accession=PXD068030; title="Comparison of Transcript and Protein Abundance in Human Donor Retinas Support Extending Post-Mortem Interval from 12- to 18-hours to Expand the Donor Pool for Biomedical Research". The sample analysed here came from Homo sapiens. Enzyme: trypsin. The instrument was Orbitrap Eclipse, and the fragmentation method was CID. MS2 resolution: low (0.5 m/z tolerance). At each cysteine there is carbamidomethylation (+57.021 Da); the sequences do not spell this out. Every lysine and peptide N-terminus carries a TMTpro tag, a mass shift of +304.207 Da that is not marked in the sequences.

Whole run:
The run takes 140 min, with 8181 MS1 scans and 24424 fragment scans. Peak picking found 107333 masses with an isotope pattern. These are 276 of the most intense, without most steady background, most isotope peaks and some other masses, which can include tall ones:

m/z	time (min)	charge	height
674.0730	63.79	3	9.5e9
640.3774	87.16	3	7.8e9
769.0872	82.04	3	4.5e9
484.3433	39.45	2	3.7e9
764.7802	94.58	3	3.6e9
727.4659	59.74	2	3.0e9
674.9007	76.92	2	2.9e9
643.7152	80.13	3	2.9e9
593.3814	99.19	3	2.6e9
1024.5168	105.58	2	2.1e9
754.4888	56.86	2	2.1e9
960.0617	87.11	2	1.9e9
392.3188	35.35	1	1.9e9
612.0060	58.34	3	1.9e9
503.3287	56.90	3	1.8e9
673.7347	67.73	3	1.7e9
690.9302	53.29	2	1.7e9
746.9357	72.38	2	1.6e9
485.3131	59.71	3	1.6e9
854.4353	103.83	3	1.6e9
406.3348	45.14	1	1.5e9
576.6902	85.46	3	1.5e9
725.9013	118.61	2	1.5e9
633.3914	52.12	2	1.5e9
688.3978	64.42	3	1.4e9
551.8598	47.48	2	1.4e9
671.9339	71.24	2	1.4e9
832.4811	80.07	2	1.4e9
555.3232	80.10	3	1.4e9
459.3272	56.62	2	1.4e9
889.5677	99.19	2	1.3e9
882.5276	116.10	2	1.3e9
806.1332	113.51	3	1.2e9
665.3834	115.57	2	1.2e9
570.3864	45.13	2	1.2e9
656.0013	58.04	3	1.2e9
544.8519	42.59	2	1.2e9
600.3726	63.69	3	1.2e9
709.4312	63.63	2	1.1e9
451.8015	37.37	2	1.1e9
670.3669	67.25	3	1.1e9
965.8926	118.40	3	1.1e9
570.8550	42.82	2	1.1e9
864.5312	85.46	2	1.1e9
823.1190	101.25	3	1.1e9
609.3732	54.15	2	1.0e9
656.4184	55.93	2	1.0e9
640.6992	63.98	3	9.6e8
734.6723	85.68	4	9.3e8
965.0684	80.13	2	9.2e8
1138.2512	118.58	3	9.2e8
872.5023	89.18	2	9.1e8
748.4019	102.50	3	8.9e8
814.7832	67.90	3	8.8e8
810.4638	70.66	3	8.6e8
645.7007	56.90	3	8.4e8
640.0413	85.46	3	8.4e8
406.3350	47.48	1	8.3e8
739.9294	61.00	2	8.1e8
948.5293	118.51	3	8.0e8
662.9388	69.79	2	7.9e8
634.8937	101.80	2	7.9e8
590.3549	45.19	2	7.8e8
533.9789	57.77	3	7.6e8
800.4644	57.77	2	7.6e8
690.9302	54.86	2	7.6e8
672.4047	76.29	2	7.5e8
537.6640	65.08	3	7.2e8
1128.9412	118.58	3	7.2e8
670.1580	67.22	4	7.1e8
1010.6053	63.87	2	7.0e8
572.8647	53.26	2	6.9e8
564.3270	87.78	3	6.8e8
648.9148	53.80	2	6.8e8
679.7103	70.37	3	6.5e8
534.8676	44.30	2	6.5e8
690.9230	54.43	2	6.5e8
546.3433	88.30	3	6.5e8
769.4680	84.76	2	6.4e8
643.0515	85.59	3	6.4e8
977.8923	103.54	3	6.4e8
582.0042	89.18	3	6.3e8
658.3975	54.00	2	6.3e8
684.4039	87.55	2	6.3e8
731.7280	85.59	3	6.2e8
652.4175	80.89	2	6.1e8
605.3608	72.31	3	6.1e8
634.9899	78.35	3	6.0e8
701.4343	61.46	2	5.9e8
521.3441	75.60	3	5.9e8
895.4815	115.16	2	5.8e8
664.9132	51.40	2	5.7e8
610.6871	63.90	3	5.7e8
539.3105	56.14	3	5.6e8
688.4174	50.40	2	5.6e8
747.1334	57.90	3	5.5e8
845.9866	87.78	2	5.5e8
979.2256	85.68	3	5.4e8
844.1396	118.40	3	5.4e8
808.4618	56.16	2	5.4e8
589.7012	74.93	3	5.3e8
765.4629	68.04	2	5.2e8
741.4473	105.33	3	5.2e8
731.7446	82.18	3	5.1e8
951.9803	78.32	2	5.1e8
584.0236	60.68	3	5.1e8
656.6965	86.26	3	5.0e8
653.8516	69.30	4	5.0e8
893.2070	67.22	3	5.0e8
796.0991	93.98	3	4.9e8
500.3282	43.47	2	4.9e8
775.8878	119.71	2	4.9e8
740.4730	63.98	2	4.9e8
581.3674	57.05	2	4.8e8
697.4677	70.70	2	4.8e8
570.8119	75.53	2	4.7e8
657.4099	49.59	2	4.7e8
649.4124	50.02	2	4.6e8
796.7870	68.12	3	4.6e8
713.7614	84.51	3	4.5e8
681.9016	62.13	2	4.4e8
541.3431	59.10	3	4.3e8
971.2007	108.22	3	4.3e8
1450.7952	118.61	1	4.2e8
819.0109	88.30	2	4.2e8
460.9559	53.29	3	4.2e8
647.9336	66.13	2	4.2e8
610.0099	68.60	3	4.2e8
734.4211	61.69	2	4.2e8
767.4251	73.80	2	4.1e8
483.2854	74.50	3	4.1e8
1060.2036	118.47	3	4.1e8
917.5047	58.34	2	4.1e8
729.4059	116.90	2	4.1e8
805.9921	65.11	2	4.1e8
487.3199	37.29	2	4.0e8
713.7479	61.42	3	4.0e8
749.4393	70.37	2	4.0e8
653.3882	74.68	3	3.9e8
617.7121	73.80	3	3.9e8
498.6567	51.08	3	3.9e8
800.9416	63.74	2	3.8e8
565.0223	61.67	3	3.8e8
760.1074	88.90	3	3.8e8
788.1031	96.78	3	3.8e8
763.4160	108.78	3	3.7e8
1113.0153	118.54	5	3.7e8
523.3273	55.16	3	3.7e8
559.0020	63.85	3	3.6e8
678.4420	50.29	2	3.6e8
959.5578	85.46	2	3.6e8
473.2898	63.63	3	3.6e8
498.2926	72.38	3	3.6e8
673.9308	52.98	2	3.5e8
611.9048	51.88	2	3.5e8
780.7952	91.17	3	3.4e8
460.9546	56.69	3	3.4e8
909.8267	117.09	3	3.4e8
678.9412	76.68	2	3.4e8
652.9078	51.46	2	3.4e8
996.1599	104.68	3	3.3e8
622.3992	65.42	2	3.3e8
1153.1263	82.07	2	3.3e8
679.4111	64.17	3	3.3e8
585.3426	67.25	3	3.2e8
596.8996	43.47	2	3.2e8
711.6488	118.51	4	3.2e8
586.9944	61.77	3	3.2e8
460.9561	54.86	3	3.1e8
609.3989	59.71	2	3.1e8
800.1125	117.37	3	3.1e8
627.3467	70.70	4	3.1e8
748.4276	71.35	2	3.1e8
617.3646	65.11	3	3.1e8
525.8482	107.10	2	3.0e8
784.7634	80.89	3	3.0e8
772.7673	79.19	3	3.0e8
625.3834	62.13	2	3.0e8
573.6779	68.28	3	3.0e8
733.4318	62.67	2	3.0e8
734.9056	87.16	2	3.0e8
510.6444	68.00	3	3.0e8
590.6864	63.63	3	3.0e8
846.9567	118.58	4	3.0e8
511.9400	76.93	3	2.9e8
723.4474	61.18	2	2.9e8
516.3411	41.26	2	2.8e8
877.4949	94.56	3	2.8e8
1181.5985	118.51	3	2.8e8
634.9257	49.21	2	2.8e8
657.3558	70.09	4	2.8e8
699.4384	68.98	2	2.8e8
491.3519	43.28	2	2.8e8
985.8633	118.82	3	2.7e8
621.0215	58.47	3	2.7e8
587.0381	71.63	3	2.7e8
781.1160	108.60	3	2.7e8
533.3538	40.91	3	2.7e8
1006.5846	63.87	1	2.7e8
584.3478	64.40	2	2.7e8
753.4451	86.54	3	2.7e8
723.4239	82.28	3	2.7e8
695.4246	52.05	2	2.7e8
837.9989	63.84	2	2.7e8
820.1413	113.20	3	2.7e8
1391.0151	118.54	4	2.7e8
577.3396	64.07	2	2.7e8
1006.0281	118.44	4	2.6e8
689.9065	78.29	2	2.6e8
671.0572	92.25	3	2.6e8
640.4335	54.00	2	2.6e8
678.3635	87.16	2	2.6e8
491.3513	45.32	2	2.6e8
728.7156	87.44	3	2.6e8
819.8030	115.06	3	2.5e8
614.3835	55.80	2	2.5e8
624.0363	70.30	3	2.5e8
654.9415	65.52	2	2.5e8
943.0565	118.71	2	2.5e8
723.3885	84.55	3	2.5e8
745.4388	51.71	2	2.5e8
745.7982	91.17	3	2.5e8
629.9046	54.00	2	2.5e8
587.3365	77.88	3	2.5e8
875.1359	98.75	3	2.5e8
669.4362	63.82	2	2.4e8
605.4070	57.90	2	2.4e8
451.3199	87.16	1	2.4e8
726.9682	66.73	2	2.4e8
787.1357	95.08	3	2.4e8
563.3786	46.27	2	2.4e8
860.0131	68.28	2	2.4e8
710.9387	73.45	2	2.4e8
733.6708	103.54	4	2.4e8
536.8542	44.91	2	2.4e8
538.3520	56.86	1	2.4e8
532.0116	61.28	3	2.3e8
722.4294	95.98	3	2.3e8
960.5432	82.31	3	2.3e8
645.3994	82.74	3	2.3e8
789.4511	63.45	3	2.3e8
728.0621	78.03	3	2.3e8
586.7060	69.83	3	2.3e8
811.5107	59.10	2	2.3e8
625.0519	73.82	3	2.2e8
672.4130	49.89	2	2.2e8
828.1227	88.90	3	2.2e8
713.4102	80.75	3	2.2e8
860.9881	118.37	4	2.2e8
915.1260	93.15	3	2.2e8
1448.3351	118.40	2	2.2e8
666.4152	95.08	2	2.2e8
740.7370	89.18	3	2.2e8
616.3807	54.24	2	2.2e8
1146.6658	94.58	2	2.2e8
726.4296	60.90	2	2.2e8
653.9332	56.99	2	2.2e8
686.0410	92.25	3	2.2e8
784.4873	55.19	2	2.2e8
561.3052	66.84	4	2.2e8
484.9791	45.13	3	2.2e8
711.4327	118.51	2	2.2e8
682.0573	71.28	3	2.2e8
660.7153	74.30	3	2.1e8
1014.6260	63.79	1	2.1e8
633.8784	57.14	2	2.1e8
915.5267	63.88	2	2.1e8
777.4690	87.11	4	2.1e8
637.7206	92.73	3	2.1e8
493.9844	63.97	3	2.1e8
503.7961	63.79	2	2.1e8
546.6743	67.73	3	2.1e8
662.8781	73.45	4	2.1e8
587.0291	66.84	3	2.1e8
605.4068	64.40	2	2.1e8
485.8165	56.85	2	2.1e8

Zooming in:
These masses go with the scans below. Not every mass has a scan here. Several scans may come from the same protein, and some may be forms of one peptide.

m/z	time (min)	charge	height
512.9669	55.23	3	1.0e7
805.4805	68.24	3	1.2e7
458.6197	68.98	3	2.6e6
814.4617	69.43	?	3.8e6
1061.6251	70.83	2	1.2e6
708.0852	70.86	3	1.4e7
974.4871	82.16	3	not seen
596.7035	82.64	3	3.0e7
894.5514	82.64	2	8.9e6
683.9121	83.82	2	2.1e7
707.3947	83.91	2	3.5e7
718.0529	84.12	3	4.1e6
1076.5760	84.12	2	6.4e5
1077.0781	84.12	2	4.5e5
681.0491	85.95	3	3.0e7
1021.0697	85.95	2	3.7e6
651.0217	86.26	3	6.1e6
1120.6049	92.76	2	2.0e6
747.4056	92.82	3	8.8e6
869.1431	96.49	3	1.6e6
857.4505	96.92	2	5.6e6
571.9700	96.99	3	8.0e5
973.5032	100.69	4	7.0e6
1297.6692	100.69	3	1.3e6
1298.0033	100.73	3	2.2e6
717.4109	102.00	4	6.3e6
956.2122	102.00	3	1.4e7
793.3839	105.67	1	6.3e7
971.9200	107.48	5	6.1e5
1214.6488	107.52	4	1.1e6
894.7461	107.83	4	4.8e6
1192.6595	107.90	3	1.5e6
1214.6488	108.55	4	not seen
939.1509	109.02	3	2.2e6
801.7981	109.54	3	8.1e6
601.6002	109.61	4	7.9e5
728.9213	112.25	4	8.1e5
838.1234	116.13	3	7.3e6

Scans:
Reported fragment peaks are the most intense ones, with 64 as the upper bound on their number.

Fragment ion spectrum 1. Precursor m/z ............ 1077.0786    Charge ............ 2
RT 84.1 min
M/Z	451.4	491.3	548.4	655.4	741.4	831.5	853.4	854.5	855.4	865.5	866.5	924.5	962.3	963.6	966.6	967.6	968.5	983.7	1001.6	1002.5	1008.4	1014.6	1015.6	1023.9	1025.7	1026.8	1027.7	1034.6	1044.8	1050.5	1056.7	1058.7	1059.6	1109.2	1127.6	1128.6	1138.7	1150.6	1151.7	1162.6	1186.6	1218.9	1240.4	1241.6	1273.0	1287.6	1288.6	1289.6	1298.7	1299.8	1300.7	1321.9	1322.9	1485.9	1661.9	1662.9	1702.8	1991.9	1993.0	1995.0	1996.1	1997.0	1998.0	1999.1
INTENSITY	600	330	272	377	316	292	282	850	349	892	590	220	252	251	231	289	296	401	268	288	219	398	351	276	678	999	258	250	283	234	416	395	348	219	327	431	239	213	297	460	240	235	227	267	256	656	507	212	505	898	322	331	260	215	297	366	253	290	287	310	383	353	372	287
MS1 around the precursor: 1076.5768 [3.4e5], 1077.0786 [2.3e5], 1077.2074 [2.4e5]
First choice: ADSYICLCPLGFK with an M+1 precursor (prob. 99%)
Protein: Pikachurin (EGFLAM, Q63HQ2)
Fragment ions:
y(1) 451.4
b(2) 491.3
y(3) 655.4
b(4) 741.4
y(11) 2+ 831.5
b(5) 854.5
b(5) M+1 855.4
y(5) 865.5
y(5) M+1 866.5
b(6) 1014.6
y(6) 1025.7
b(7) 1127.6
y(7) 1138.7
b(8) 1287.6
b(8) M+1 1288.6
y(8) 1298.7
y(11) 1661.9
y(11) M+1 1662.9

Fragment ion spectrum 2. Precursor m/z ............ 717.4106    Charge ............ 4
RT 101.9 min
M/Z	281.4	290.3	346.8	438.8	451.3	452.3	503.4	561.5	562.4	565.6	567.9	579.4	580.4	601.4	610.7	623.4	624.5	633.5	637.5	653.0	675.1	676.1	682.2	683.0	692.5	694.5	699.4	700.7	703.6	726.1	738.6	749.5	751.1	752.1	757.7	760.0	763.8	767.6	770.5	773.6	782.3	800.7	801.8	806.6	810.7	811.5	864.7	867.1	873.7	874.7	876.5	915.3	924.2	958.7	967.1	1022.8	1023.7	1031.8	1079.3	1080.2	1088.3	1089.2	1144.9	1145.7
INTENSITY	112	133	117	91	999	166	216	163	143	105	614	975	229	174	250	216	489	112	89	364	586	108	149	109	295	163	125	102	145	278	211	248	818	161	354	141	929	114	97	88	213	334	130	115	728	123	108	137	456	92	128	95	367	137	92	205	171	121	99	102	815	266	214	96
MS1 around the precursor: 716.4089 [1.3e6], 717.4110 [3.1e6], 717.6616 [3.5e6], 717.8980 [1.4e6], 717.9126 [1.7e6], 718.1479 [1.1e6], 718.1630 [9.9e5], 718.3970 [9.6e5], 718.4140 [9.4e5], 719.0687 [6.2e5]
First choice: CLNALEELGTLQVTSQILQK (prob. 99%)
Protein: Hepatoma-derived growth factor-related protein 2 (HDGFL2, Q7Z4V5)
Fragment ions:
y(3) 2+ or b(3) 2+ 346.8
y(1) 451.3
y(1) M+1 452.3
y(7) 2+ or y(2)-H2O 561.5
b(7) 2+ 567.9
y(2) 579.4
y(2) M+1 580.4
b(8) 2+ 624.5
b(9) 2+ 653.0
y(9) 2+ 675.1
y(3) 692.5
b(10)-H2O 2+ 694.5
b(10) 2+ 703.6
b(11)-H2O 2+ 751.1
b(11) 2+ 760.0
y(11) 2+ 782.3
y(12) 2+ 810.7
y(13) 2+ 867.1
b(13) 2+ 873.7
b(5) 876.5
b(14) 2+ 924.2
b(15)-H2O 2+ 958.7
b(16) 2+ 1031.8
b(17)-H2O 2+ or y(17)-H2O 2+ 1079.3
y(17) 2+ or b(17) 2+ 1088.3
b(18) 2+ or y(18) 2+ 1144.9

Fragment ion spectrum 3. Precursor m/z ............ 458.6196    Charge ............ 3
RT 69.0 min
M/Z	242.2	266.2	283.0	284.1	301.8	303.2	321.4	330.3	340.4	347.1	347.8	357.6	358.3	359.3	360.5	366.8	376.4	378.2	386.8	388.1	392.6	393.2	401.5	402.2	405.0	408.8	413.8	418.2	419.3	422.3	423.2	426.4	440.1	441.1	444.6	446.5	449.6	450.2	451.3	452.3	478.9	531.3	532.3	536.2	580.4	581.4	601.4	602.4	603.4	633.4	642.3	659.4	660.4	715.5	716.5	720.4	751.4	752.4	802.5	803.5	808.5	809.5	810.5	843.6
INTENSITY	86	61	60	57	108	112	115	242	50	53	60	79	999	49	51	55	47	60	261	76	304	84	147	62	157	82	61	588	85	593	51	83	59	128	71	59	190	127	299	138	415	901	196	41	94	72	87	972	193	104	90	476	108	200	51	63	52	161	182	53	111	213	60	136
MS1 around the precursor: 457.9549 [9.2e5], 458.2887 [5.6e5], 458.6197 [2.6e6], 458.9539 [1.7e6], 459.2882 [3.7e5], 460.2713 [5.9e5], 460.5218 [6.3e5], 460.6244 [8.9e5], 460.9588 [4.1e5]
First choice: LLALQLDQR (prob. 99%)
Protein: Retinol dehydrogenase 5 (RDH5, Q92781)
Fragment ions:
y(2) 303.2
y(5)-H2O 2+ 321.4
y(5) 2+ 330.3
b(4) 2+ 358.3
y(6) 2+ 386.8
y(3) 418.2
y(3) M+1 419.3
y(7) 2+ or b(5) 2+ 422.3
y(8) 2+ or b(6) 2+ 478.9
y(4) 531.3
y(4) M+1 532.3
b(3) 602.4
b(3) M+1 603.4
y(5)-NH3 642.3
y(5) 659.4
y(5) M+1 660.4
b(4) 715.5
b(4) M+1 716.5
b(5) or y(7) 843.6

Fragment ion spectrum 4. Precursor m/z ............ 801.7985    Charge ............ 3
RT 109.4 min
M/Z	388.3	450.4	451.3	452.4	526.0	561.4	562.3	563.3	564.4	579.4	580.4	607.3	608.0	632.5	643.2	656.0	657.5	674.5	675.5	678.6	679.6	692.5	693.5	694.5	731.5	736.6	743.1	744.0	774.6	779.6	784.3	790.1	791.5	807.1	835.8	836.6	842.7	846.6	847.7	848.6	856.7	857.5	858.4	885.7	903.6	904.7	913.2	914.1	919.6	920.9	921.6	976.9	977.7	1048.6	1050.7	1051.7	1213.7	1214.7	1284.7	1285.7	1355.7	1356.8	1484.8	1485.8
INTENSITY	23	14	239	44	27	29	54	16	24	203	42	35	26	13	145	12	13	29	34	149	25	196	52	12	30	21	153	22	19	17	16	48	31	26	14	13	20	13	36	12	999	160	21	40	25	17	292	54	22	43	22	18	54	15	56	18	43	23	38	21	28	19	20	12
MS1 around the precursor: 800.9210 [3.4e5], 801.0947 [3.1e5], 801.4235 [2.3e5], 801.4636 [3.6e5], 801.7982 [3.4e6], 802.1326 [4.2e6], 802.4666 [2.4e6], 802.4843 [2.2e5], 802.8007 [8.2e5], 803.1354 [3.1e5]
First choice: TLLVDGFYAAEQVLQK (prob. 99%)
Protein: Trimethyllysine dioxygenase, mitochondrial (TMLHE, Q9NVH6)
Fragment ions:
y(1) 451.3
y(1) M+1 452.4
y(2)-H2O 561.4
y(2)-NH3 562.3
y(2)-NH3 M+1 563.3
y(2) 579.4
y(2) M+1 580.4
b(8) 2+ 607.3
b(3) 632.5
b(9) 2+ 643.2
y(3)-H2O 674.5
y(3)-NH3 675.5
b(10) 2+ 678.6
y(3) 692.5
y(3) M+1 693.5
b(4) 731.5
b(11) 2+ 743.1
y(4) 791.5
b(12) 2+ 807.1
b(5) 846.6
b(13)-H2O 2+ 847.7
b(13) 2+ 856.7
b(6) 903.6
b(6) M+1 904.7
b(14) 2+ 913.2
y(5) 919.6
y(6) 1048.6
b(7) 1050.7
b(7) M+1 1051.7
b(8) 1213.7
b(8) M+1 1214.7
b(9) 1284.7
b(9) M+1 1285.7
b(10) 1355.7
b(10) M+1 1356.8
b(11) 1484.8
b(11) M+1 1485.8

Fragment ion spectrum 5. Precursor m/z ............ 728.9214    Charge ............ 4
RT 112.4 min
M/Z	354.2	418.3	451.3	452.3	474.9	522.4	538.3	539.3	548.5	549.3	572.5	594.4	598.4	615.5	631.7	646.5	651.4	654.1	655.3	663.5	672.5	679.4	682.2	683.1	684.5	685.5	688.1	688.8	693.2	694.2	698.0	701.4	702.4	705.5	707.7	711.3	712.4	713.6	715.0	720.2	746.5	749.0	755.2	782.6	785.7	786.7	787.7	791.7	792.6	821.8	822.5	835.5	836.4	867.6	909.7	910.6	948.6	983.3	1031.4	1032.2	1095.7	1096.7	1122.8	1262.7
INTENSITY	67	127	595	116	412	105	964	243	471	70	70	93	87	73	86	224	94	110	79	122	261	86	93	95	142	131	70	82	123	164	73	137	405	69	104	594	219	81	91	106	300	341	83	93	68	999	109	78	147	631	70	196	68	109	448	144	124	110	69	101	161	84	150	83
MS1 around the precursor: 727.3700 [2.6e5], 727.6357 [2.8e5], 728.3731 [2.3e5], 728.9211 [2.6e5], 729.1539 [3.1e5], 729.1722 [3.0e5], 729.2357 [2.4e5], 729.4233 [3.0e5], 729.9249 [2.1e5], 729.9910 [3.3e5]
First choice: AFALQIFPEVAAQEEILSISK (prob. 99%)
Protein: Kelch-like protein 29 (KLHL29, Q96CT2)
Fragment ions:
y(1) 451.3
y(1) M+1 452.3
b(6) 2+ 474.9
y(2) 538.3
y(2) M+1 539.3
b(7) 2+ 548.5
b(3) 594.4
y(3) 651.4
y(10) 2+ or b(10) 2+ 711.3
b(11) 2+ 746.5
b(5) 835.5
b(5) M+1 836.4
y(14) 2+ 909.7
b(6) 948.6
y(15) 2+ 983.3
b(7) 1095.7
b(7) M+1 1096.7
b(18)-H2O 2+ 1122.8

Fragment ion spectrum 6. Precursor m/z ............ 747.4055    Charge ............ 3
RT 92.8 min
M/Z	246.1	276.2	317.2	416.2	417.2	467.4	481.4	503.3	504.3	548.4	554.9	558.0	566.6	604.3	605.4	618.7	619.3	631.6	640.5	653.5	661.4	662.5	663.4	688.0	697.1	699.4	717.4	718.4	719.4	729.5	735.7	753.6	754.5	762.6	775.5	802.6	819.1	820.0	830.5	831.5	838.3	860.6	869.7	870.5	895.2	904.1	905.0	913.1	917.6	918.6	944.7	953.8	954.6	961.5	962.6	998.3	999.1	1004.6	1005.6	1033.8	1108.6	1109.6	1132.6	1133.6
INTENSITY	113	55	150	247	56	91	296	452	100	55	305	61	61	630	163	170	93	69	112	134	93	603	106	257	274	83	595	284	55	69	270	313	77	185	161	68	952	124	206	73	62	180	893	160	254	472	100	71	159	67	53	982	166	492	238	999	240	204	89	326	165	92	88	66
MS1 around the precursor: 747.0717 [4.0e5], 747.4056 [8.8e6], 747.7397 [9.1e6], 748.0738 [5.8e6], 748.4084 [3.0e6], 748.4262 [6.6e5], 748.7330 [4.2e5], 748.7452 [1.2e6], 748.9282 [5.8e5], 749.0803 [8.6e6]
First choice: DQLGGWFQSSLLTSVAAR (prob. 99%)
Protein: Isoleucine--tRNA ligase, mitochondrial (IARS2, Q9NSE4)
Fragment ions:
y(2) 246.1
y(3) 317.2
y(4) 416.2
y(4) M+1 417.2
b(6) 2+ 481.4
y(5) 503.3
y(5) M+1 504.3
b(2) 548.4
b(7) 2+ 554.9
y(11)-H2O 2+ 558.0
y(6) 604.3
y(6) M+1 605.4
y(12) 2+ 640.5
b(9)-H2O 2+ 653.5
b(3) 661.4
b(9) 2+ 662.5
b(10)-H2O 2+ 697.1
y(7)-H2O 699.4
y(7) 717.4
b(11)-H2O 2+ 753.6
b(11) 2+ 762.6
b(5) 775.5
b(12) 2+ 819.1
y(8) 830.5
y(8) M+1 831.5
b(13)-H2O 2+ 860.6
b(13) 2+ 869.7
b(14)-H2O 2+ 904.1
b(14) 2+ 913.1
y(9) 917.6
y(9) M+1 918.6
b(15)-H2O 2+ 953.8
b(6) 961.5
b(16) 2+ 998.3
y(10) 1004.6
y(10) M+1 1005.6
b(17) 2+ 1033.8
b(7) 1108.6
b(7) M+1 1109.6
y(11) 1132.6
y(11) M+1 1133.6

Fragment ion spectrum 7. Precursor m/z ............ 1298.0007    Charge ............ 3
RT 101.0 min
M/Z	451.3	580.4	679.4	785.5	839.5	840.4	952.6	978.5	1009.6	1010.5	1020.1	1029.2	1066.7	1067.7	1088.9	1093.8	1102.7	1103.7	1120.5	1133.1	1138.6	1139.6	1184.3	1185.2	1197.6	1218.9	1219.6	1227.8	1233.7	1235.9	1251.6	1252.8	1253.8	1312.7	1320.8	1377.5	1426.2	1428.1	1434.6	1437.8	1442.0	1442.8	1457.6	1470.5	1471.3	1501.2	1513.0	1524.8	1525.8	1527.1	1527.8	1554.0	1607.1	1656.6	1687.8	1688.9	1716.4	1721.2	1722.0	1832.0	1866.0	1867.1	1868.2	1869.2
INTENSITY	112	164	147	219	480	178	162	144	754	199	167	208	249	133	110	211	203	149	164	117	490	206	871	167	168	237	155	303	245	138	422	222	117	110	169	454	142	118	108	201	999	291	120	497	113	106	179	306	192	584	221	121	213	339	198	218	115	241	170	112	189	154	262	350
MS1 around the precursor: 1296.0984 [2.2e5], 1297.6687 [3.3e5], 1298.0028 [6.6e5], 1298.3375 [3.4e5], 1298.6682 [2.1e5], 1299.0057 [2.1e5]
First choice: RPLNPLASGQGTSEENTFYSWLEGLCVEK with an M+1 precursor (prob. 98%)
Protein: ERO1-like protein alpha (ERO1A, Q96HE7)
Fragment ions:
y(1) 451.3
y(2) 580.4
y(3) 679.4
b(4) 785.5
y(4) 839.5
y(4) M+1 840.4
y(5) 952.6
b(16) 2+ or b(6)-NH3 978.5
y(6) 1009.6
y(6) M+1 1010.5
b(17)-H2O 2+ 1020.1
b(17) 2+ 1029.2
b(7) 1066.7
b(7) M+1 1067.7
b(18)-H2O 2+ 1093.8
b(18) 2+ 1102.7
y(7)-H2O 1120.5
y(7) 1138.6
y(7) M+1 1139.6
b(19) 2+ 1184.3
b(20)-H2O 2+ 1218.9
b(20) 2+ 1227.8
y(8)-H2O 1233.7
y(8) 1251.6
y(8) M+1 1252.8
b(21) 2+ or b(10)-H2O 1320.8
b(22) 2+ 1377.5
y(9) 1437.8
b(23) 2+ 1442.0
b(24) 2+ 1470.5
y(10) 1524.8
y(10) M+1 1525.8
b(25) 2+ 1527.1
y(25) 2+ 1554.0
b(26) 2+ 1607.1
b(27) 2+ 1656.6
y(11) 1687.8
y(11) M+1 1688.9
b(28) 2+ 1721.2

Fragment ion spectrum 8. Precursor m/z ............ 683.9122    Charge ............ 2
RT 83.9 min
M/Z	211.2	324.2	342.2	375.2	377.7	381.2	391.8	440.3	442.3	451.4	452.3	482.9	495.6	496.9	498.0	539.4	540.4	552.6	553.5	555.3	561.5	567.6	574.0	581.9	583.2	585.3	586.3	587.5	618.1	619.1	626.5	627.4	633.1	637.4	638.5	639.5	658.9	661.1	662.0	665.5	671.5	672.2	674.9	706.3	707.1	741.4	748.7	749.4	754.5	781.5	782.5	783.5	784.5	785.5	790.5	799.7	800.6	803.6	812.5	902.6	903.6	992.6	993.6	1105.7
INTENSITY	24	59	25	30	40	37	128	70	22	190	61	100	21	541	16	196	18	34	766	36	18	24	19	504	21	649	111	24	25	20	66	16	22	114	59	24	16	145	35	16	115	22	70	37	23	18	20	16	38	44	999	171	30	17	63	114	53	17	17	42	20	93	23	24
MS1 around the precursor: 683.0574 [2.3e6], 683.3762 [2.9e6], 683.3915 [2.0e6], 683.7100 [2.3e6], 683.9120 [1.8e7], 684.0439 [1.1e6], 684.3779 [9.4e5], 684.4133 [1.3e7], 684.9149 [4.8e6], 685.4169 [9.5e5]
First choice: HLAGVPLIGW (prob. 99%)
Protein: N-acylneuraminate cytidylyltransferase (CMAS, Q8NFW8)
Fragment ions:
y(3) 375.2
b(5) 2+ 391.8
b(1) 442.3
b(7) 2+ 496.9
b(8) 2+ 553.5
b(2) 555.3
b(9) 2+ 581.9
y(5) 585.3
y(5) M+1 586.3
b(3) 626.5
b(3) M+1 627.4
prec-H2O 2+ 674.9
a(5) 754.5
b(5) 782.5
b(5) M+1 783.5
b(7) 992.6
b(7) M+1 993.6
b(8) 1105.7

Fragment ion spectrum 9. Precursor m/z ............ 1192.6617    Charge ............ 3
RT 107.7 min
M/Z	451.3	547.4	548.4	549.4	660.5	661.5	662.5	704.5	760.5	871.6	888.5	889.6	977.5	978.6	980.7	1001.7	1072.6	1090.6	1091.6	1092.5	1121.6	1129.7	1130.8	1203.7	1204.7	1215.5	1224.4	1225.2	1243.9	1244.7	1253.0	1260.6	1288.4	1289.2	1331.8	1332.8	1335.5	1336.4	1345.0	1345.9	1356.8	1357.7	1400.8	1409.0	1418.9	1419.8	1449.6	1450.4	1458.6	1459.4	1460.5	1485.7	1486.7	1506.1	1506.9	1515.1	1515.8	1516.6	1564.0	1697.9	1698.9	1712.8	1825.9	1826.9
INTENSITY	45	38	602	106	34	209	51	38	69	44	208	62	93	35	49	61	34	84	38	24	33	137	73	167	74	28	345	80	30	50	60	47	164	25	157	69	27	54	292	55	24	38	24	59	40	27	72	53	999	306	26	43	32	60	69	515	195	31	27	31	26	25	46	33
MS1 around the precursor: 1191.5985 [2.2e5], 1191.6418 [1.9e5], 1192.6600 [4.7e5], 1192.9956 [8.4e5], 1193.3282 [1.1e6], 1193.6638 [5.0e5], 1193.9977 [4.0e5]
First choice: NEGVSSVLLGASNADQLMENIGAIQVLPK (prob. 99%)
Protein: Voltage-gated potassium channel subunit beta-2 (KCNAB2, Q13303)
Fragment ions:
y(1) 451.3
y(2) 548.4
y(2) M+1 549.4
y(3) 661.5
y(3) M+1 662.5
b(4) 704.5
y(4) 760.5
y(5)-NH3 871.6
y(5) 888.5
y(5) M+1 889.6
b(7) 977.5
b(7) M+1 978.6
b(17) 2+ 980.7
y(6) 1001.7
b(8) 1090.6
b(8) M+1 1091.6
y(8) 1129.7
y(8) M+1 1130.8
b(9) 1203.7
b(9) M+1 1204.7
b(21) 2+ 1224.4
b(10) 1260.6
b(23) 2+ 1288.4
b(11) 1331.8
b(11) M+1 1332.8
b(24) 2+ 1345.0
y(10) 1356.8
b(12)-H2O 1400.8
b(25) 2+ 1409.0
b(12) 1418.9
b(12) M+1 1419.8
b(26) 2+ 1458.6
y(27) 2+ or b(27) 2+ 1515.1

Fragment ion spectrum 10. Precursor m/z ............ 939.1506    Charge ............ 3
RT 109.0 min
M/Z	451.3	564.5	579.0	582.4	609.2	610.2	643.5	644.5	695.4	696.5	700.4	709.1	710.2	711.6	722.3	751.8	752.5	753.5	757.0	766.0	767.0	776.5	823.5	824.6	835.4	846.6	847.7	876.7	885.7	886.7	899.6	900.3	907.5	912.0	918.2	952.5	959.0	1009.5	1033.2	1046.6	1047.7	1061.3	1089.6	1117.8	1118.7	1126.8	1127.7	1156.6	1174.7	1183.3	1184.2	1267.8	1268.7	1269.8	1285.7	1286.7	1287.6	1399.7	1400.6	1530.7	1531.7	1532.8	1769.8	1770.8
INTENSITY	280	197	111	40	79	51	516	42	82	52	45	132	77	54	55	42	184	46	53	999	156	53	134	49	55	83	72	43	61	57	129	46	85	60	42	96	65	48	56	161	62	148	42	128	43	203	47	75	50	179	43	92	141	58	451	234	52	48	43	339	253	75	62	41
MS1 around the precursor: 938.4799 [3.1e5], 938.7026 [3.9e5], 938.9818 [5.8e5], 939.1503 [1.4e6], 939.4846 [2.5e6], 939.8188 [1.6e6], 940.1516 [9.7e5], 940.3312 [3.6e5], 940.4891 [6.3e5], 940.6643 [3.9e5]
First choice: EYIIEGFENMPAAFM[Oxidation]GMLK (prob. 98%)
Protein: Prostaglandin reductase 1 (PTGR1, Q14914)
Fragment ions:
y(1) 451.3
y(2) 564.5
b(7) 2+ 579.0
y(9) 2+ 643.5
y(3) 695.4
y(10) 2+ 709.1
y(4) 752.5
y(4) M+1 753.5
y(11) 2+ or b(10) 2+ 766.0
b(4) 823.5
b(4) M+1 824.6
b(13) 2+ 885.7
y(5) 899.6
b(5) 952.5
b(14) 2+ 959.0
b(6) 1009.5
y(6) 1046.6
y(6) M+1 1047.7
b(16) 2+ 1061.3
b(17)-H2O 2+ or y(7) 1117.8
b(17) 2+ 1126.8
b(7) 1156.6
b(18) 2+ 1183.3
b(8)-H2O 1267.8
y(9)-NH3 1268.7
y(9)-NH3 M+1 1269.8
y(9) or b(8) 1285.7
b(9) 1399.7
b(9) M+1 1400.6
b(10) or y(11) 1530.7
b(13) 1769.8
b(13) M+1 1770.8

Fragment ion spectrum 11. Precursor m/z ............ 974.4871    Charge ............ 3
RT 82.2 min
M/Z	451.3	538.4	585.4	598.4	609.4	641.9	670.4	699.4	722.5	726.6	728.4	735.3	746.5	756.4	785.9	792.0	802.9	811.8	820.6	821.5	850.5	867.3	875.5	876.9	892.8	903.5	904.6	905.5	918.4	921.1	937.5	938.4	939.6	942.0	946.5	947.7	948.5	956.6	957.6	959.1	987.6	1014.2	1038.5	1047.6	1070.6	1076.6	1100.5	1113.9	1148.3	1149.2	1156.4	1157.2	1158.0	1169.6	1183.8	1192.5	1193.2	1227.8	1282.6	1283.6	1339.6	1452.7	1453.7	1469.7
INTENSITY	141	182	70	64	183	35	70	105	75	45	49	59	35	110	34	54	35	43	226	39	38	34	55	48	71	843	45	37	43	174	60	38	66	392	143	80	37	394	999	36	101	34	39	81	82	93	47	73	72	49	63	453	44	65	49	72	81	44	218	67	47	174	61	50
First choice: ISQMCNMLGLGDM[Oxidation]NADQLASK (prob. 99%)
Protein: ATPase GET3 (GET3, O43681)
Fragment ions:
y(1) 451.3
y(2) 538.4
y(3) 609.4
y(4) 722.5
y(12) 2+ 792.0
y(13) 2+ 820.6
y(5) 850.5
y(15) 2+ 942.0
b(6) 1038.5
y(17)-H2O 2+ 1070.6
b(17) 2+ 1100.5
b(18) 2+ 1157.2
b(7) 1169.6
b(8) 1282.6
b(8) M+1 1283.6
b(9) 1339.6
b(10) 1452.7
b(10) M+1 1453.7
y(11) 1469.7

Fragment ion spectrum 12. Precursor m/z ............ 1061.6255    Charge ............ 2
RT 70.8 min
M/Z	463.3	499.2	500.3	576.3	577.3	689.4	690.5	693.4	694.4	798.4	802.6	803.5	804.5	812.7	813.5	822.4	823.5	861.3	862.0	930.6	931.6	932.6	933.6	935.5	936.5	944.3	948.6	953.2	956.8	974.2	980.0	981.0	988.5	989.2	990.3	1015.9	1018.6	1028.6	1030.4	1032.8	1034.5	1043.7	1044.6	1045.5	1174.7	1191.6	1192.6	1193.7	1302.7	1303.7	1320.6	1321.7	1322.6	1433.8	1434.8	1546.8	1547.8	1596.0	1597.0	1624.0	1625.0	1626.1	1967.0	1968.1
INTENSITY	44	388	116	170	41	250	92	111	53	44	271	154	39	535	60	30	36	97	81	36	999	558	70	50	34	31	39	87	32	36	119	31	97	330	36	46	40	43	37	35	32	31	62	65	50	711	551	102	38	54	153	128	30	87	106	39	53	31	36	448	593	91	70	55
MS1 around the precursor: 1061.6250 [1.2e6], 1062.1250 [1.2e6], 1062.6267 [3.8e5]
First choice: SALLLEPYKPPSAQ (prob. 99%)
Protein: ATPase GET3 (GET3, O43681)
Fragment ions:
b(2) 463.3
y(5) 499.2
y(5) M+1 500.3
b(3) 576.3
b(3) M+1 577.3
b(4) 689.4
b(4) M+1 690.5
b(5) 802.6
b(5) M+1 803.5
b(9) 2+ 812.7
b(10) 2+ 861.3
y(6) or b(6) 931.6
b(12) 2+ 953.2
b(13) 2+ 988.5
b(7) 1028.6
y(8) 1191.6
y(8) M+1 1192.6
y(9)-H2O 1302.7
y(9)-NH3 1303.7
y(9) 1320.6
y(9) M+1 1321.7
y(10) 1433.8
y(11) 1546.8
a(9) 1596.0
b(9) 1624.0

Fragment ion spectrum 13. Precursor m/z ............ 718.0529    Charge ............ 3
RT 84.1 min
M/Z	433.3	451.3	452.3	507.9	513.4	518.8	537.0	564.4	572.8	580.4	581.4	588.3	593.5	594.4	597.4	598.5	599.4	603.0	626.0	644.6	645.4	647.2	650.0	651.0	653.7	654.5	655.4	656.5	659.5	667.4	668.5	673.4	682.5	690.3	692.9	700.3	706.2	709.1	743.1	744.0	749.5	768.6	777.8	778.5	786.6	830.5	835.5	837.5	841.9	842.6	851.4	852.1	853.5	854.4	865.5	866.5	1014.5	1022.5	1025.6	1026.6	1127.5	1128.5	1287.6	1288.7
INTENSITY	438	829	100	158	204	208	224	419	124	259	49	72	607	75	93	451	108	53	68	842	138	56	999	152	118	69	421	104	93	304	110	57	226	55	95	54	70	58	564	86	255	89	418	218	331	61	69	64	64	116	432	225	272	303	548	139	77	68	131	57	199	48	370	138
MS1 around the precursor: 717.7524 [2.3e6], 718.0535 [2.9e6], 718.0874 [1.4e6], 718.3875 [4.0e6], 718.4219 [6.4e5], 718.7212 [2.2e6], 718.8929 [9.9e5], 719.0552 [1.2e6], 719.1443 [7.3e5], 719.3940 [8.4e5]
First choice: ADSYICLCPLGFK (prob. 99%)
Protein: Pikachurin (EGFLAM, Q63HQ2)
Fragment ions:
y(1)-H2O or y(5) 2+ 433.3
y(1) 451.3
y(1) M+1 452.3
b(6) 2+ 507.9
y(6) 2+ 513.4
b(7) 2+ 564.4
y(2)-H2O 580.4
y(2) 598.5
y(2) M+1 599.4
b(8) 2+ 644.6
y(8) 2+ 650.0
y(3) 655.4
y(3) M+1 656.5
b(9) 2+ 692.9
b(10) 2+ 749.5
y(4) 768.6
b(11) 2+ 777.8
b(12)-H2O 2+ 842.6
b(12) 2+ 851.4
b(5) 854.4
y(5) 865.5
y(5) M+1 866.5
b(6) 1014.5
y(6) 1025.6
y(6) M+1 1026.6
b(7) 1127.5
b(7) M+1 1128.5
b(8) 1287.6
b(8) M+1 1288.7

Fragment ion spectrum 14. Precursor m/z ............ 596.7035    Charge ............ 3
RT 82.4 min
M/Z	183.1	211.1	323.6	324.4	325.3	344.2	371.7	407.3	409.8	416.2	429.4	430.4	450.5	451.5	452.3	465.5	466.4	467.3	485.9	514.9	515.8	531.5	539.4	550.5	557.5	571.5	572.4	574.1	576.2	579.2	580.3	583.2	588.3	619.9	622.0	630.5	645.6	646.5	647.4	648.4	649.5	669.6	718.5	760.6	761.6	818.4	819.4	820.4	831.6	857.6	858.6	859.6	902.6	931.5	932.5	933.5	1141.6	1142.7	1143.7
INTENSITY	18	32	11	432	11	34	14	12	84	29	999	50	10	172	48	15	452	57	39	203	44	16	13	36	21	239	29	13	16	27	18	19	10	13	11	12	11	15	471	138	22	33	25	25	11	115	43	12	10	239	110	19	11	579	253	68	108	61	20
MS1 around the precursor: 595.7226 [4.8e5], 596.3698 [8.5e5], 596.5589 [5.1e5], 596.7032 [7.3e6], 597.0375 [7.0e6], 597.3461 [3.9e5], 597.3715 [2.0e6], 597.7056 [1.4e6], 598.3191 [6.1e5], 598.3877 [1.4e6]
First choice: DLGPMIPLPVK (prob. 99%)
Protein: Microtubule-associated protein 6 (MAP6, Q96JE9)
Fragment ions:
y(3) 2+ 324.4
b(4) 2+ 344.2
b(5) 2+ 409.8
y(5) 2+ 429.4
y(1) 451.5
y(1) M+1 452.3
b(6) 2+ 466.4
y(6) 2+ 485.9
b(7) 2+ 514.9
y(2) 550.5
b(8) 2+ 571.5
y(3) 647.4
y(3) M+1 648.4
b(10) 2+ 669.6
y(4) 760.6
y(4) M+1 761.6
b(5) 818.4
b(5) M+1 819.4
y(5) 857.6
y(5) M+1 858.6
b(6) 931.5
b(6) M+1 932.5
b(8) 1141.6
b(8) M+1 1142.7

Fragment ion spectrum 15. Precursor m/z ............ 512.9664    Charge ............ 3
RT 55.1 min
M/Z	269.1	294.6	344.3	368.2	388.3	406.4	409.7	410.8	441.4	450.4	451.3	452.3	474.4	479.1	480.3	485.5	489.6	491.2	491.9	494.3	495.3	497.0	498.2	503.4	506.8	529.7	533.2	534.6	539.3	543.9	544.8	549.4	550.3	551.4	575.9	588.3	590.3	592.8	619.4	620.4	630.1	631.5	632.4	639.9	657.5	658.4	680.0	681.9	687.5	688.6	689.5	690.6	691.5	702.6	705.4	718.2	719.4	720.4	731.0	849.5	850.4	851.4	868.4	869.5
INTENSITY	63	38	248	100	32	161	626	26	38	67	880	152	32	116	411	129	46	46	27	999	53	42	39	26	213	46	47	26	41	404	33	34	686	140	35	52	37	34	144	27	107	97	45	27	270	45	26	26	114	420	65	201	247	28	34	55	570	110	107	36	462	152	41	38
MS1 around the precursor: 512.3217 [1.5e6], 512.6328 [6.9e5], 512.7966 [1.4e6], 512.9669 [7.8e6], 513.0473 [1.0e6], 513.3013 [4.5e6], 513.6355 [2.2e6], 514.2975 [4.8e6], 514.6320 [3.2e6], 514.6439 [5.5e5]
First choice: WVEMHVK (prob. 99%)
Protein: Retinol dehydrogenase 5 (RDH5, Q92781)
Fragment ions:
y(3) 2+ 344.3
y(4) 2+ 409.7
y(1) 451.3
y(1) M+1 452.3
y(5) 2+ 474.4
b(1) 491.2
b(5) 2+ 494.3
b(6) 2+ 543.9
y(2) 550.3
y(2) M+1 551.4
b(2) 590.3
y(3) 687.5
b(3) 719.4
b(3) M+1 720.4
b(4) 850.4
b(4) M+1 851.4

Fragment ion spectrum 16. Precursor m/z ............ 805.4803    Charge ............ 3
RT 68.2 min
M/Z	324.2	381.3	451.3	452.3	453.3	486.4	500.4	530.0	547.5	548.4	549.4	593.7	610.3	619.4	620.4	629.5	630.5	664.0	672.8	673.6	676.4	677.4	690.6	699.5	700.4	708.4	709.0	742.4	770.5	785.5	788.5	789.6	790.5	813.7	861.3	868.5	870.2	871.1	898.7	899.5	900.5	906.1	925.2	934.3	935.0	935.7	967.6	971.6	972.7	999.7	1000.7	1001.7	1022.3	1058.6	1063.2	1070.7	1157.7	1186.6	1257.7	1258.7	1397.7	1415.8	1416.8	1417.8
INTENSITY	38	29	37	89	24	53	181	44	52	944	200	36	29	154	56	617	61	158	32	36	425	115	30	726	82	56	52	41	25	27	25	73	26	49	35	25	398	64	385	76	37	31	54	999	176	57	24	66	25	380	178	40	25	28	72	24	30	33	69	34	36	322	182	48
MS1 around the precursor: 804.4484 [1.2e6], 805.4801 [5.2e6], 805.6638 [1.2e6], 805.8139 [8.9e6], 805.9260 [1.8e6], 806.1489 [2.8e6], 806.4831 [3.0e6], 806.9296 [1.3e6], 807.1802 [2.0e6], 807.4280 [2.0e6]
First choice: PVQISAASQASAPILGAPK (prob. 99%)
Protein: Microtubule-associated protein 6 (MAP6, Q96JE9)
Fragment ions:
y(1) 451.3
y(6) 2+ 452.3
y(7) 2+ 500.4
y(2) 548.4
y(2) M+1 549.4
y(3) 619.4
b(10) 2+ or b(3) 629.5
b(11)-H2O 2+ 664.0
y(4) 676.4
y(4) M+1 677.4
b(12)-H2O 2+ 699.5
b(12) 2+ 708.4
b(4) 742.4
y(5) 789.6
y(5) M+1 790.5
b(14) 2+ 813.7
b(15) 2+ 870.2
b(16) 2+ 898.7
b(17)-H2O 2+ 925.2
b(17) 2+ 934.3
b(7) 971.6
b(7) M+1 972.7
y(7) 999.7
y(7) M+1 1000.7
b(8) 1058.6
y(8) 1070.7
y(9) 1157.7
b(9) 1186.6
b(10) 1257.7
b(10) M+1 1258.7
b(12)-H2O 1397.7
b(12) 1415.8
b(12) M+1 1416.8

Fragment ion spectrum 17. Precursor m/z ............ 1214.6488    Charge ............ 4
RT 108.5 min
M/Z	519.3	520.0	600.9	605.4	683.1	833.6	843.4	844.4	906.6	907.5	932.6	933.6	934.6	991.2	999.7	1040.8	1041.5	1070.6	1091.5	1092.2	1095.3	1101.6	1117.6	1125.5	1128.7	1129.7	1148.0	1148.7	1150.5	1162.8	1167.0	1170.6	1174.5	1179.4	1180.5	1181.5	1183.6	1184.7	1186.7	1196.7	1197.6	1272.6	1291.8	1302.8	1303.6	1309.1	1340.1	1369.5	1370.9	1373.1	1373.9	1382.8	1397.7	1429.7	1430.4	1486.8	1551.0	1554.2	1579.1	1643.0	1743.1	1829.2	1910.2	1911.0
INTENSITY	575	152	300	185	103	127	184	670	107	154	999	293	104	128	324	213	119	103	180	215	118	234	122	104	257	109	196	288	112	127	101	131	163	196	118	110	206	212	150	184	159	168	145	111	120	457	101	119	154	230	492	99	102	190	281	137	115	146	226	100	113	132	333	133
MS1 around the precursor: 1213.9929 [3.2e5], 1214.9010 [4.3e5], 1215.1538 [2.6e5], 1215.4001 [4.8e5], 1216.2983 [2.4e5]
First choice: NPFGLVPVLENSQGQLIYESAITCEYLDEAYPGKK (prob. 90%)
Protein: Glutathione S-transferase omega-1 (GSTO1, P78417)
Fragment ions:
y(4) 2+ 519.3
y(5) 2+ 600.9
b(5) 833.6
b(6) 932.6
b(6) M+1 933.6
b(16) 2+ 999.7
y(13) 2+ 1091.5
b(8) 1128.7
b(8) M+1 1129.7
y(25) 3+ 1162.8
y(15) 2+ or y(5)-NH3 1183.6
y(17) 2+ 1291.8
y(29) 3+ 1309.1
b(10) 1370.9
y(18) 2+ 1373.1
y(7)-H2O 1382.8
y(19) 2+ 1429.7
y(22) 2+ 1579.1
y(23) 2+ 1643.0
b(31) 2+ 1910.2

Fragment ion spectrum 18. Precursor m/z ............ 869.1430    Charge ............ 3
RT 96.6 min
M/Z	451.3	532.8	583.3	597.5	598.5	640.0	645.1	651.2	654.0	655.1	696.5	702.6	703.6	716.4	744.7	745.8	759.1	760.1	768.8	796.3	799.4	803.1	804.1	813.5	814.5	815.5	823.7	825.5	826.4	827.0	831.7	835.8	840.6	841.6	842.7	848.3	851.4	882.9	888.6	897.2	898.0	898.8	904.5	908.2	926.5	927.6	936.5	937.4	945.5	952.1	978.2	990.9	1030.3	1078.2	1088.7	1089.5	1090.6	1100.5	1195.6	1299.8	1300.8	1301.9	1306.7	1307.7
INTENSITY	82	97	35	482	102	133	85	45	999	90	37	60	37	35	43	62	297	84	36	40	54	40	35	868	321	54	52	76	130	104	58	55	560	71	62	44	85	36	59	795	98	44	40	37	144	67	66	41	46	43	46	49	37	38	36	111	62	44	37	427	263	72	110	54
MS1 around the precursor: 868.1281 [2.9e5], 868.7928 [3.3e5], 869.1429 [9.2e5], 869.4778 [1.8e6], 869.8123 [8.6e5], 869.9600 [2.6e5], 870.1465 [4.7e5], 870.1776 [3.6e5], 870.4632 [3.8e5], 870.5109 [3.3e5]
First choice: EAFFHQELPLYIPPPIFSR (prob. 99%)
Protein: General transcription factor 3C polypeptide 5 (GTF3C5, Q9Y5Q8)
Fragment ions:
b(6) 2+ 532.8
b(7) 2+ 597.5
b(8) 2+ 654.0
b(9) 2+ 702.6
y(6) 716.4
b(10) 2+ 759.1
b(4) 799.4
y(7) 813.5
y(7) M+1 814.5
y(14)-H2O 2+ 826.4
b(11) 2+ 840.6
b(12) 2+ 897.2
y(8) 926.5
y(8) M+1 927.6
b(5) 936.5
b(5) M+1 937.4
b(13) 2+ 945.5
y(9) 1089.5
y(9) M+1 1090.6
y(11) 1299.8
y(11) M+1 1300.8
b(8) 1306.7
b(8) M+1 1307.7

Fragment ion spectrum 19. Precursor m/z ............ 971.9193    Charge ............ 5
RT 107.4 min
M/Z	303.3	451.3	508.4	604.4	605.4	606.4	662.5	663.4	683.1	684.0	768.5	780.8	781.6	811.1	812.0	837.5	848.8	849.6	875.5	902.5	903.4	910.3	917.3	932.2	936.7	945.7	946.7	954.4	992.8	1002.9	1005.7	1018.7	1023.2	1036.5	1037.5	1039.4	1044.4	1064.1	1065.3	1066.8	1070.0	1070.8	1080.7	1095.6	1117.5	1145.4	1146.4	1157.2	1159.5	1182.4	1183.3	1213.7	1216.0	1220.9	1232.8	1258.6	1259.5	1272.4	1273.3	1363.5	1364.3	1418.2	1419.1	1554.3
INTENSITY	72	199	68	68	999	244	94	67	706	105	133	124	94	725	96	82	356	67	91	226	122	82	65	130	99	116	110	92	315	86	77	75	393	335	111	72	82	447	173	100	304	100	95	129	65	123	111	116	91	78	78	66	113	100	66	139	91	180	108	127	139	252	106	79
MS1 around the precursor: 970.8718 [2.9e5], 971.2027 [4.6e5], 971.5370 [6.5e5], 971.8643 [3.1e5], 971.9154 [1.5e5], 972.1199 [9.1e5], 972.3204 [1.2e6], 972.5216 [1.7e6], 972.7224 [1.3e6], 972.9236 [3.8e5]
First choice: KNPFGLVPVLENSQGQLIYESAITCEYLDEAYPGK (prob. 98%)
Protein: Glutathione S-transferase omega-1 (GSTO1, P78417)
Fragment ions:
y(3) 2+ 303.3
y(1) 451.3
y(2) 508.4
y(3) 605.4
y(3) M+1 606.4
b(7) 2+ 683.1
y(4) 768.5
b(9) 2+ 780.8
b(10) 2+ 837.5
y(12) 2+ 875.5
b(11) 2+ 902.5
y(13) 2+ 932.2
b(13) 2+ 1002.9
b(14) 2+ 1066.8
b(4) or b(15) 2+ 1095.6
y(17) 2+ 1157.2
b(16) 2+ 1159.5
y(18) 2+ 1213.7
b(17) 2+ 1216.0
b(18) 2+ 1272.4
b(23) 2+ 1554.3

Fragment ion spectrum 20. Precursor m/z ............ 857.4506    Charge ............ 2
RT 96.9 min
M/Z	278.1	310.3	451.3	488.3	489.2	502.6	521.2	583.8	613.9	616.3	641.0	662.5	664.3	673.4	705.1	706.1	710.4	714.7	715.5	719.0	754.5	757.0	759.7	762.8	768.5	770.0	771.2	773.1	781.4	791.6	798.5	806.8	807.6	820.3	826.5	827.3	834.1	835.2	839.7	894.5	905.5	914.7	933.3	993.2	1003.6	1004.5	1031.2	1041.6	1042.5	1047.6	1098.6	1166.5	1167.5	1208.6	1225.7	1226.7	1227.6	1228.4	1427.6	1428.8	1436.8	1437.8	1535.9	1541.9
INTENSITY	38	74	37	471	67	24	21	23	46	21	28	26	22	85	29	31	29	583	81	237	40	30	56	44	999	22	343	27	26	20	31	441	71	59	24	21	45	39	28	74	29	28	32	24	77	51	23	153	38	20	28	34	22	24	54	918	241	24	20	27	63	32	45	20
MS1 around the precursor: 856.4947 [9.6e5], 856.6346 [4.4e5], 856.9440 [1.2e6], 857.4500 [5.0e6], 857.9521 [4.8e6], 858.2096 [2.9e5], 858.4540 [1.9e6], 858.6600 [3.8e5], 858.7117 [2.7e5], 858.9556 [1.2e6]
First choice: NFTNLFGQPLVC (prob. 99%)
Protein: Protein SCAI (SCAI, Q8N9R8)
Fragment ions:
y(2) 278.1
y(4) 488.3
y(4) M+1 489.2
y(5) 616.3
y(6) 673.4
b(4) 781.4
y(7) 820.3
b(5) 894.5
b(6) 1041.6
b(6) M+1 1042.5
y(9) 1047.6
b(7) 1098.6
b(8)-H2O 1208.6
b(8) 1226.7
b(8) M+1 1227.6
b(10) 1436.8
b(10) M+1 1437.8
b(11) 1535.9

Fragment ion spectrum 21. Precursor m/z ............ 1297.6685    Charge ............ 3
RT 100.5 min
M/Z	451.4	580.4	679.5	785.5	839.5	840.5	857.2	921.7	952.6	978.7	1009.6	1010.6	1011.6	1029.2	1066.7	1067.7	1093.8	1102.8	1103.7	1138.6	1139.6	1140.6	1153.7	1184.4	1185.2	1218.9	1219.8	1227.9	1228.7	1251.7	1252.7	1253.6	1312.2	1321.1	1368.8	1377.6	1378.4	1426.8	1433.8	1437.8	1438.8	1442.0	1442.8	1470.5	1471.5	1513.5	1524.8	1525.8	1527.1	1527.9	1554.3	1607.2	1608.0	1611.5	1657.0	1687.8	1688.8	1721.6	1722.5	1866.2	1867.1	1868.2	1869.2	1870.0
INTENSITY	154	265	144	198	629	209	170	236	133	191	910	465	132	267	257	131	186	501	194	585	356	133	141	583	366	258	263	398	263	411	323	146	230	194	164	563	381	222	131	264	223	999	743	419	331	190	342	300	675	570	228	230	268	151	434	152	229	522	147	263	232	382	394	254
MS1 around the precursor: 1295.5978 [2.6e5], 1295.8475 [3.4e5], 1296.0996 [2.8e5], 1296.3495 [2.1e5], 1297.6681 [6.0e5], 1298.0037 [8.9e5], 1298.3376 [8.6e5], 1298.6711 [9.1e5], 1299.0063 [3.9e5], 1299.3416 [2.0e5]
First choice: RPLNPLASGQGTSEENTFYSWLEGLCVEK (prob. 99%)
Protein: ERO1-like protein alpha (ERO1A, Q96HE7)
Fragment ions:
y(1) 451.4
y(2) 580.4
y(3) 679.5
b(4) 785.5
y(4) 839.5
y(4) M+1 840.5
b(14) 2+ 857.2
b(15) 2+ 921.7
y(5) 952.6
b(16) 2+ or b(6)-NH3 978.7
y(6) 1009.6
y(6) M+1 1010.6
b(17) 2+ 1029.2
b(7) 1066.7
b(7) M+1 1067.7
b(18)-H2O 2+ 1093.8
b(18) 2+ 1102.8
y(7) 1138.6
y(7) M+1 1139.6
b(8) 1153.7
b(19) 2+ 1184.4
b(20) 2+ 1227.9
y(8) 1251.7
y(8) M+1 1252.7
b(21) 2+ 1321.1
b(22) 2+ 1377.6
y(9) 1437.8
y(9) M+1 1438.8
b(23) 2+ 1442.0
b(24) 2+ 1470.5
y(10) 1524.8
y(10) M+1 1525.8
b(25) 2+ 1527.1
b(26) 2+ 1607.2
y(11) 1687.8

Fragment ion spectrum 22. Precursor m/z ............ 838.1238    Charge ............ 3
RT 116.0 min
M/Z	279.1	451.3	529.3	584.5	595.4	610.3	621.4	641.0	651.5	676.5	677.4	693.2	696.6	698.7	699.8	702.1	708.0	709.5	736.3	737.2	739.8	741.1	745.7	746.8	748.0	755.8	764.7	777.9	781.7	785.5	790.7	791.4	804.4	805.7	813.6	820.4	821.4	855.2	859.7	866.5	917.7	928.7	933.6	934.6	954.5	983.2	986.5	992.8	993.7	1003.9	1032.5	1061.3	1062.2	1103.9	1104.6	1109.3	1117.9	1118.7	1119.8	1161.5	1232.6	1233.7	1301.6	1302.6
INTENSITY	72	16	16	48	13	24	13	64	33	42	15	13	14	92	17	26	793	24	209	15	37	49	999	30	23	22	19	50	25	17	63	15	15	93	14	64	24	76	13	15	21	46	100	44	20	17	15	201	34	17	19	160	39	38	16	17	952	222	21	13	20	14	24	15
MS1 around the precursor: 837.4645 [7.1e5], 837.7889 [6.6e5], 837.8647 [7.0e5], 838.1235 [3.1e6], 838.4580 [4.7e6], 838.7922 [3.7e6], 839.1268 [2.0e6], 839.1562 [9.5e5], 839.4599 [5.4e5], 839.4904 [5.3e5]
First choice: SFAPILPHLAEEVFQHIPY (prob. 99%)
Protein: Isoleucine--tRNA ligase, mitochondrial (IARS2, Q9NSE4)
Fragment ions:
y(2) 279.1
b(8) 2+ 584.5
b(3) 610.3
b(9) 2+ 641.0
b(10) 2+ 676.5
y(18) 3+ or b(16) 3+ 708.0
b(11) 2+ 741.1
b(17) 3+ 745.7
y(13) 2+ 790.7
b(12) 2+ 805.7
b(5) 820.4
b(5) M+1 821.4
b(13) 2+ 855.2
b(14) 2+ 928.7
b(6) 933.6
b(6) M+1 934.6
b(15) 2+ 992.8
b(16) 2+ or y(18) 2+ 1061.3
b(17) 2+ 1117.9

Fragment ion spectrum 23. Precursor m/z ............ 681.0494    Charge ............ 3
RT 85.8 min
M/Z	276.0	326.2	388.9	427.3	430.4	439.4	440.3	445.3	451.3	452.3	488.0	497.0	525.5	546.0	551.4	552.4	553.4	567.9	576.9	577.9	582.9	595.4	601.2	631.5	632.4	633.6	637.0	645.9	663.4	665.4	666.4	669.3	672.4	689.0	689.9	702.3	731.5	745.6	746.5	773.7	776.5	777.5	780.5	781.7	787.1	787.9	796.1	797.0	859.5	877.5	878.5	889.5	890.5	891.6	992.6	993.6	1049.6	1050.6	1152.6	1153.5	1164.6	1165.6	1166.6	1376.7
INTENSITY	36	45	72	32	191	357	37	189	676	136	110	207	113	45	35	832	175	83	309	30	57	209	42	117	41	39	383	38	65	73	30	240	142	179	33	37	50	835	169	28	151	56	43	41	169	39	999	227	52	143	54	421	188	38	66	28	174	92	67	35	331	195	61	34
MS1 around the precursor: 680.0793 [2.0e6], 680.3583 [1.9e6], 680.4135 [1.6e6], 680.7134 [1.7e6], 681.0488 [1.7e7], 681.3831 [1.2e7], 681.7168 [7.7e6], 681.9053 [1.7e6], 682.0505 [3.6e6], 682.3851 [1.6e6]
First choice: IMNLICDPDLTK (prob. 99%)
Protein: Retinol dehydrogenase 5 (RDH5, Q92781)
Fragment ions:
y(5) 2+ 439.4
b(5) 2+ 445.3
y(1) 451.3
y(1) M+1 452.3
y(6) 2+ 497.0
b(6) 2+ 525.5
y(2) 552.4
y(2) M+1 553.4
y(7)-H2O 2+ 567.9
y(7) 2+ 576.9
b(7) 2+ 582.9
b(8) 2+ 631.5
b(3) 663.4
y(3) 665.4
y(3) M+1 666.4
b(9) 2+ 689.0
b(10) 2+ 745.6
b(4) 776.5
b(4) M+1 777.5
y(4) 780.5
b(11)-H2O 2+ 787.1
b(11) 2+ 796.1
y(5)-H2O 859.5
y(5) 877.5
y(5) M+1 878.5
b(5) 889.5
b(5) M+1 890.5
y(6) 992.6
y(6) M+1 993.6
b(6) 1049.6
b(6) M+1 1050.6
y(7) 1152.6
y(7) M+1 1153.5
b(7) 1164.6
b(7) M+1 1165.6
b(9) 1376.7

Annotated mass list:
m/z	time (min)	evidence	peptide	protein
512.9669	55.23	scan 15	WVEMHVK	RDH5
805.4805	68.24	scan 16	PVQISAASQASAPILGAPK	MAP6
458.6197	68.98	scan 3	LLALQLDQR	RDH5
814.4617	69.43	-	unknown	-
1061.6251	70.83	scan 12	SALLLEPYKPPSAQ	GET3
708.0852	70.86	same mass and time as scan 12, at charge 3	SALLLEPYKPPSAQ	GET3
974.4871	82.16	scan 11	ISQMCNMLGLGDM[Oxidation]NADQLASK	GET3
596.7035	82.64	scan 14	DLGPMIPLPVK	MAP6
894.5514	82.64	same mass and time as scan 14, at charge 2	DLGPMIPLPVK	MAP6
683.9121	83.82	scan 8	HLAGVPLIGW	CMAS
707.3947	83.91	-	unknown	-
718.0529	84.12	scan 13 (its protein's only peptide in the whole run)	ADSYICLCPLGFK	EGFLAM (rests on one peptide)
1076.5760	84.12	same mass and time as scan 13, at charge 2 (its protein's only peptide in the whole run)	ADSYICLCPLGFK	EGFLAM (rests on one peptide)
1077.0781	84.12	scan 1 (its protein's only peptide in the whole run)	ADSYICLCPLGFK with an M+1 precursor	EGFLAM (rests on one peptide)
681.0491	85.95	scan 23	IMNLICDPDLTK	RDH5
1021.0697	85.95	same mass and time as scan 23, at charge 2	IMNLICDPDLTK	RDH5
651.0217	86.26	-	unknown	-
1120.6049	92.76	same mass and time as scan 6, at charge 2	DQLGGWFQSSLLTSVAAR	IARS2
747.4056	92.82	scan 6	DQLGGWFQSSLLTSVAAR	IARS2
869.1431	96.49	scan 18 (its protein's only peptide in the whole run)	EAFFHQELPLYIPPPIFSR	GTF3C5 (rests on one peptide)
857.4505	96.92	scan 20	NFTNLFGQPLVC	SCAI
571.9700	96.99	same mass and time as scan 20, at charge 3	NFTNLFGQPLVC	SCAI
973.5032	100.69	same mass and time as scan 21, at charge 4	RPLNPLASGQGTSEENTFYSWLEGLCVEK	ERO1A
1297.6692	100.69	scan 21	RPLNPLASGQGTSEENTFYSWLEGLCVEK	ERO1A
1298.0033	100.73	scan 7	RPLNPLASGQGTSEENTFYSWLEGLCVEK with an M+1 precursor	ERO1A
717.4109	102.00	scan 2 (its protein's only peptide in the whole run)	CLNALEELGTLQVTSQILQK	HDGFL2 (rests on one peptide)
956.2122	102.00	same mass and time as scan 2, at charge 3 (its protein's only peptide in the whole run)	CLNALEELGTLQVTSQILQK	HDGFL2 (rests on one peptide)
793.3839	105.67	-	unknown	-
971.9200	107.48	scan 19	KNPFGLVPVLENSQGQLIYESAITCEYLDEAYPGK	GSTO1
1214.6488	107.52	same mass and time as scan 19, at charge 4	KNPFGLVPVLENSQGQLIYESAITCEYLDEAYPGK	GSTO1
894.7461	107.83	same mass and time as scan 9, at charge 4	NEGVSSVLLGASNADQLMENIGAIQVLPK	KCNAB2
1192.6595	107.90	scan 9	NEGVSSVLLGASNADQLMENIGAIQVLPK	KCNAB2
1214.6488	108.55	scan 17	NPFGLVPVLENSQGQLIYESAITCEYLDEAYPGKK	GSTO1
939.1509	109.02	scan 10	EYIIEGFENMPAAFM[Oxidation]GMLK	PTGR1
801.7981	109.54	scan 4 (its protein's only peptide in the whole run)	TLLVDGFYAAEQVLQK	TMLHE (rests on one peptide)
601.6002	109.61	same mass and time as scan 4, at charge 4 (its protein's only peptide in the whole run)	TLLVDGFYAAEQVLQK	TMLHE (rests on one peptide)
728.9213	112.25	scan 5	AFALQIFPEVAAQEEILSISK	KLHL29
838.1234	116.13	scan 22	SFAPILPHLAEEVFQHIPY	IARS2

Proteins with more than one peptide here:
- Scans 3, 15 and 23: 3 peptides of Retinol dehydrogenase 5 (RDH5, Q92781). These scans cover residues 43-51, 95-101 and 252-263 of its 318 residues.
- Scans 6 and 22: 2 peptides of Isoleucine--tRNA ligase, mitochondrial (IARS2, Q9NSE4). These scans cover residues 626-643 and 833-851 of its 1012 residues.
- Scans 11 and 12: 2 peptides of ATPase GET3 (GET3, O43681). These scans cover residues 201-221 and 335-348 of its 348 residues.
- Scans 14 and 16: 2 peptides of Microtubule-associated protein 6 (MAP6, Q96JE9). These scans cover residues 177-195 and 495-505 of its 813 residues.
- Scans 17 and 19: 2 peptides of Glutathione S-transferase omega-1 (GSTO1, P78417). These scans cover residues 66-101 of its 241 residues.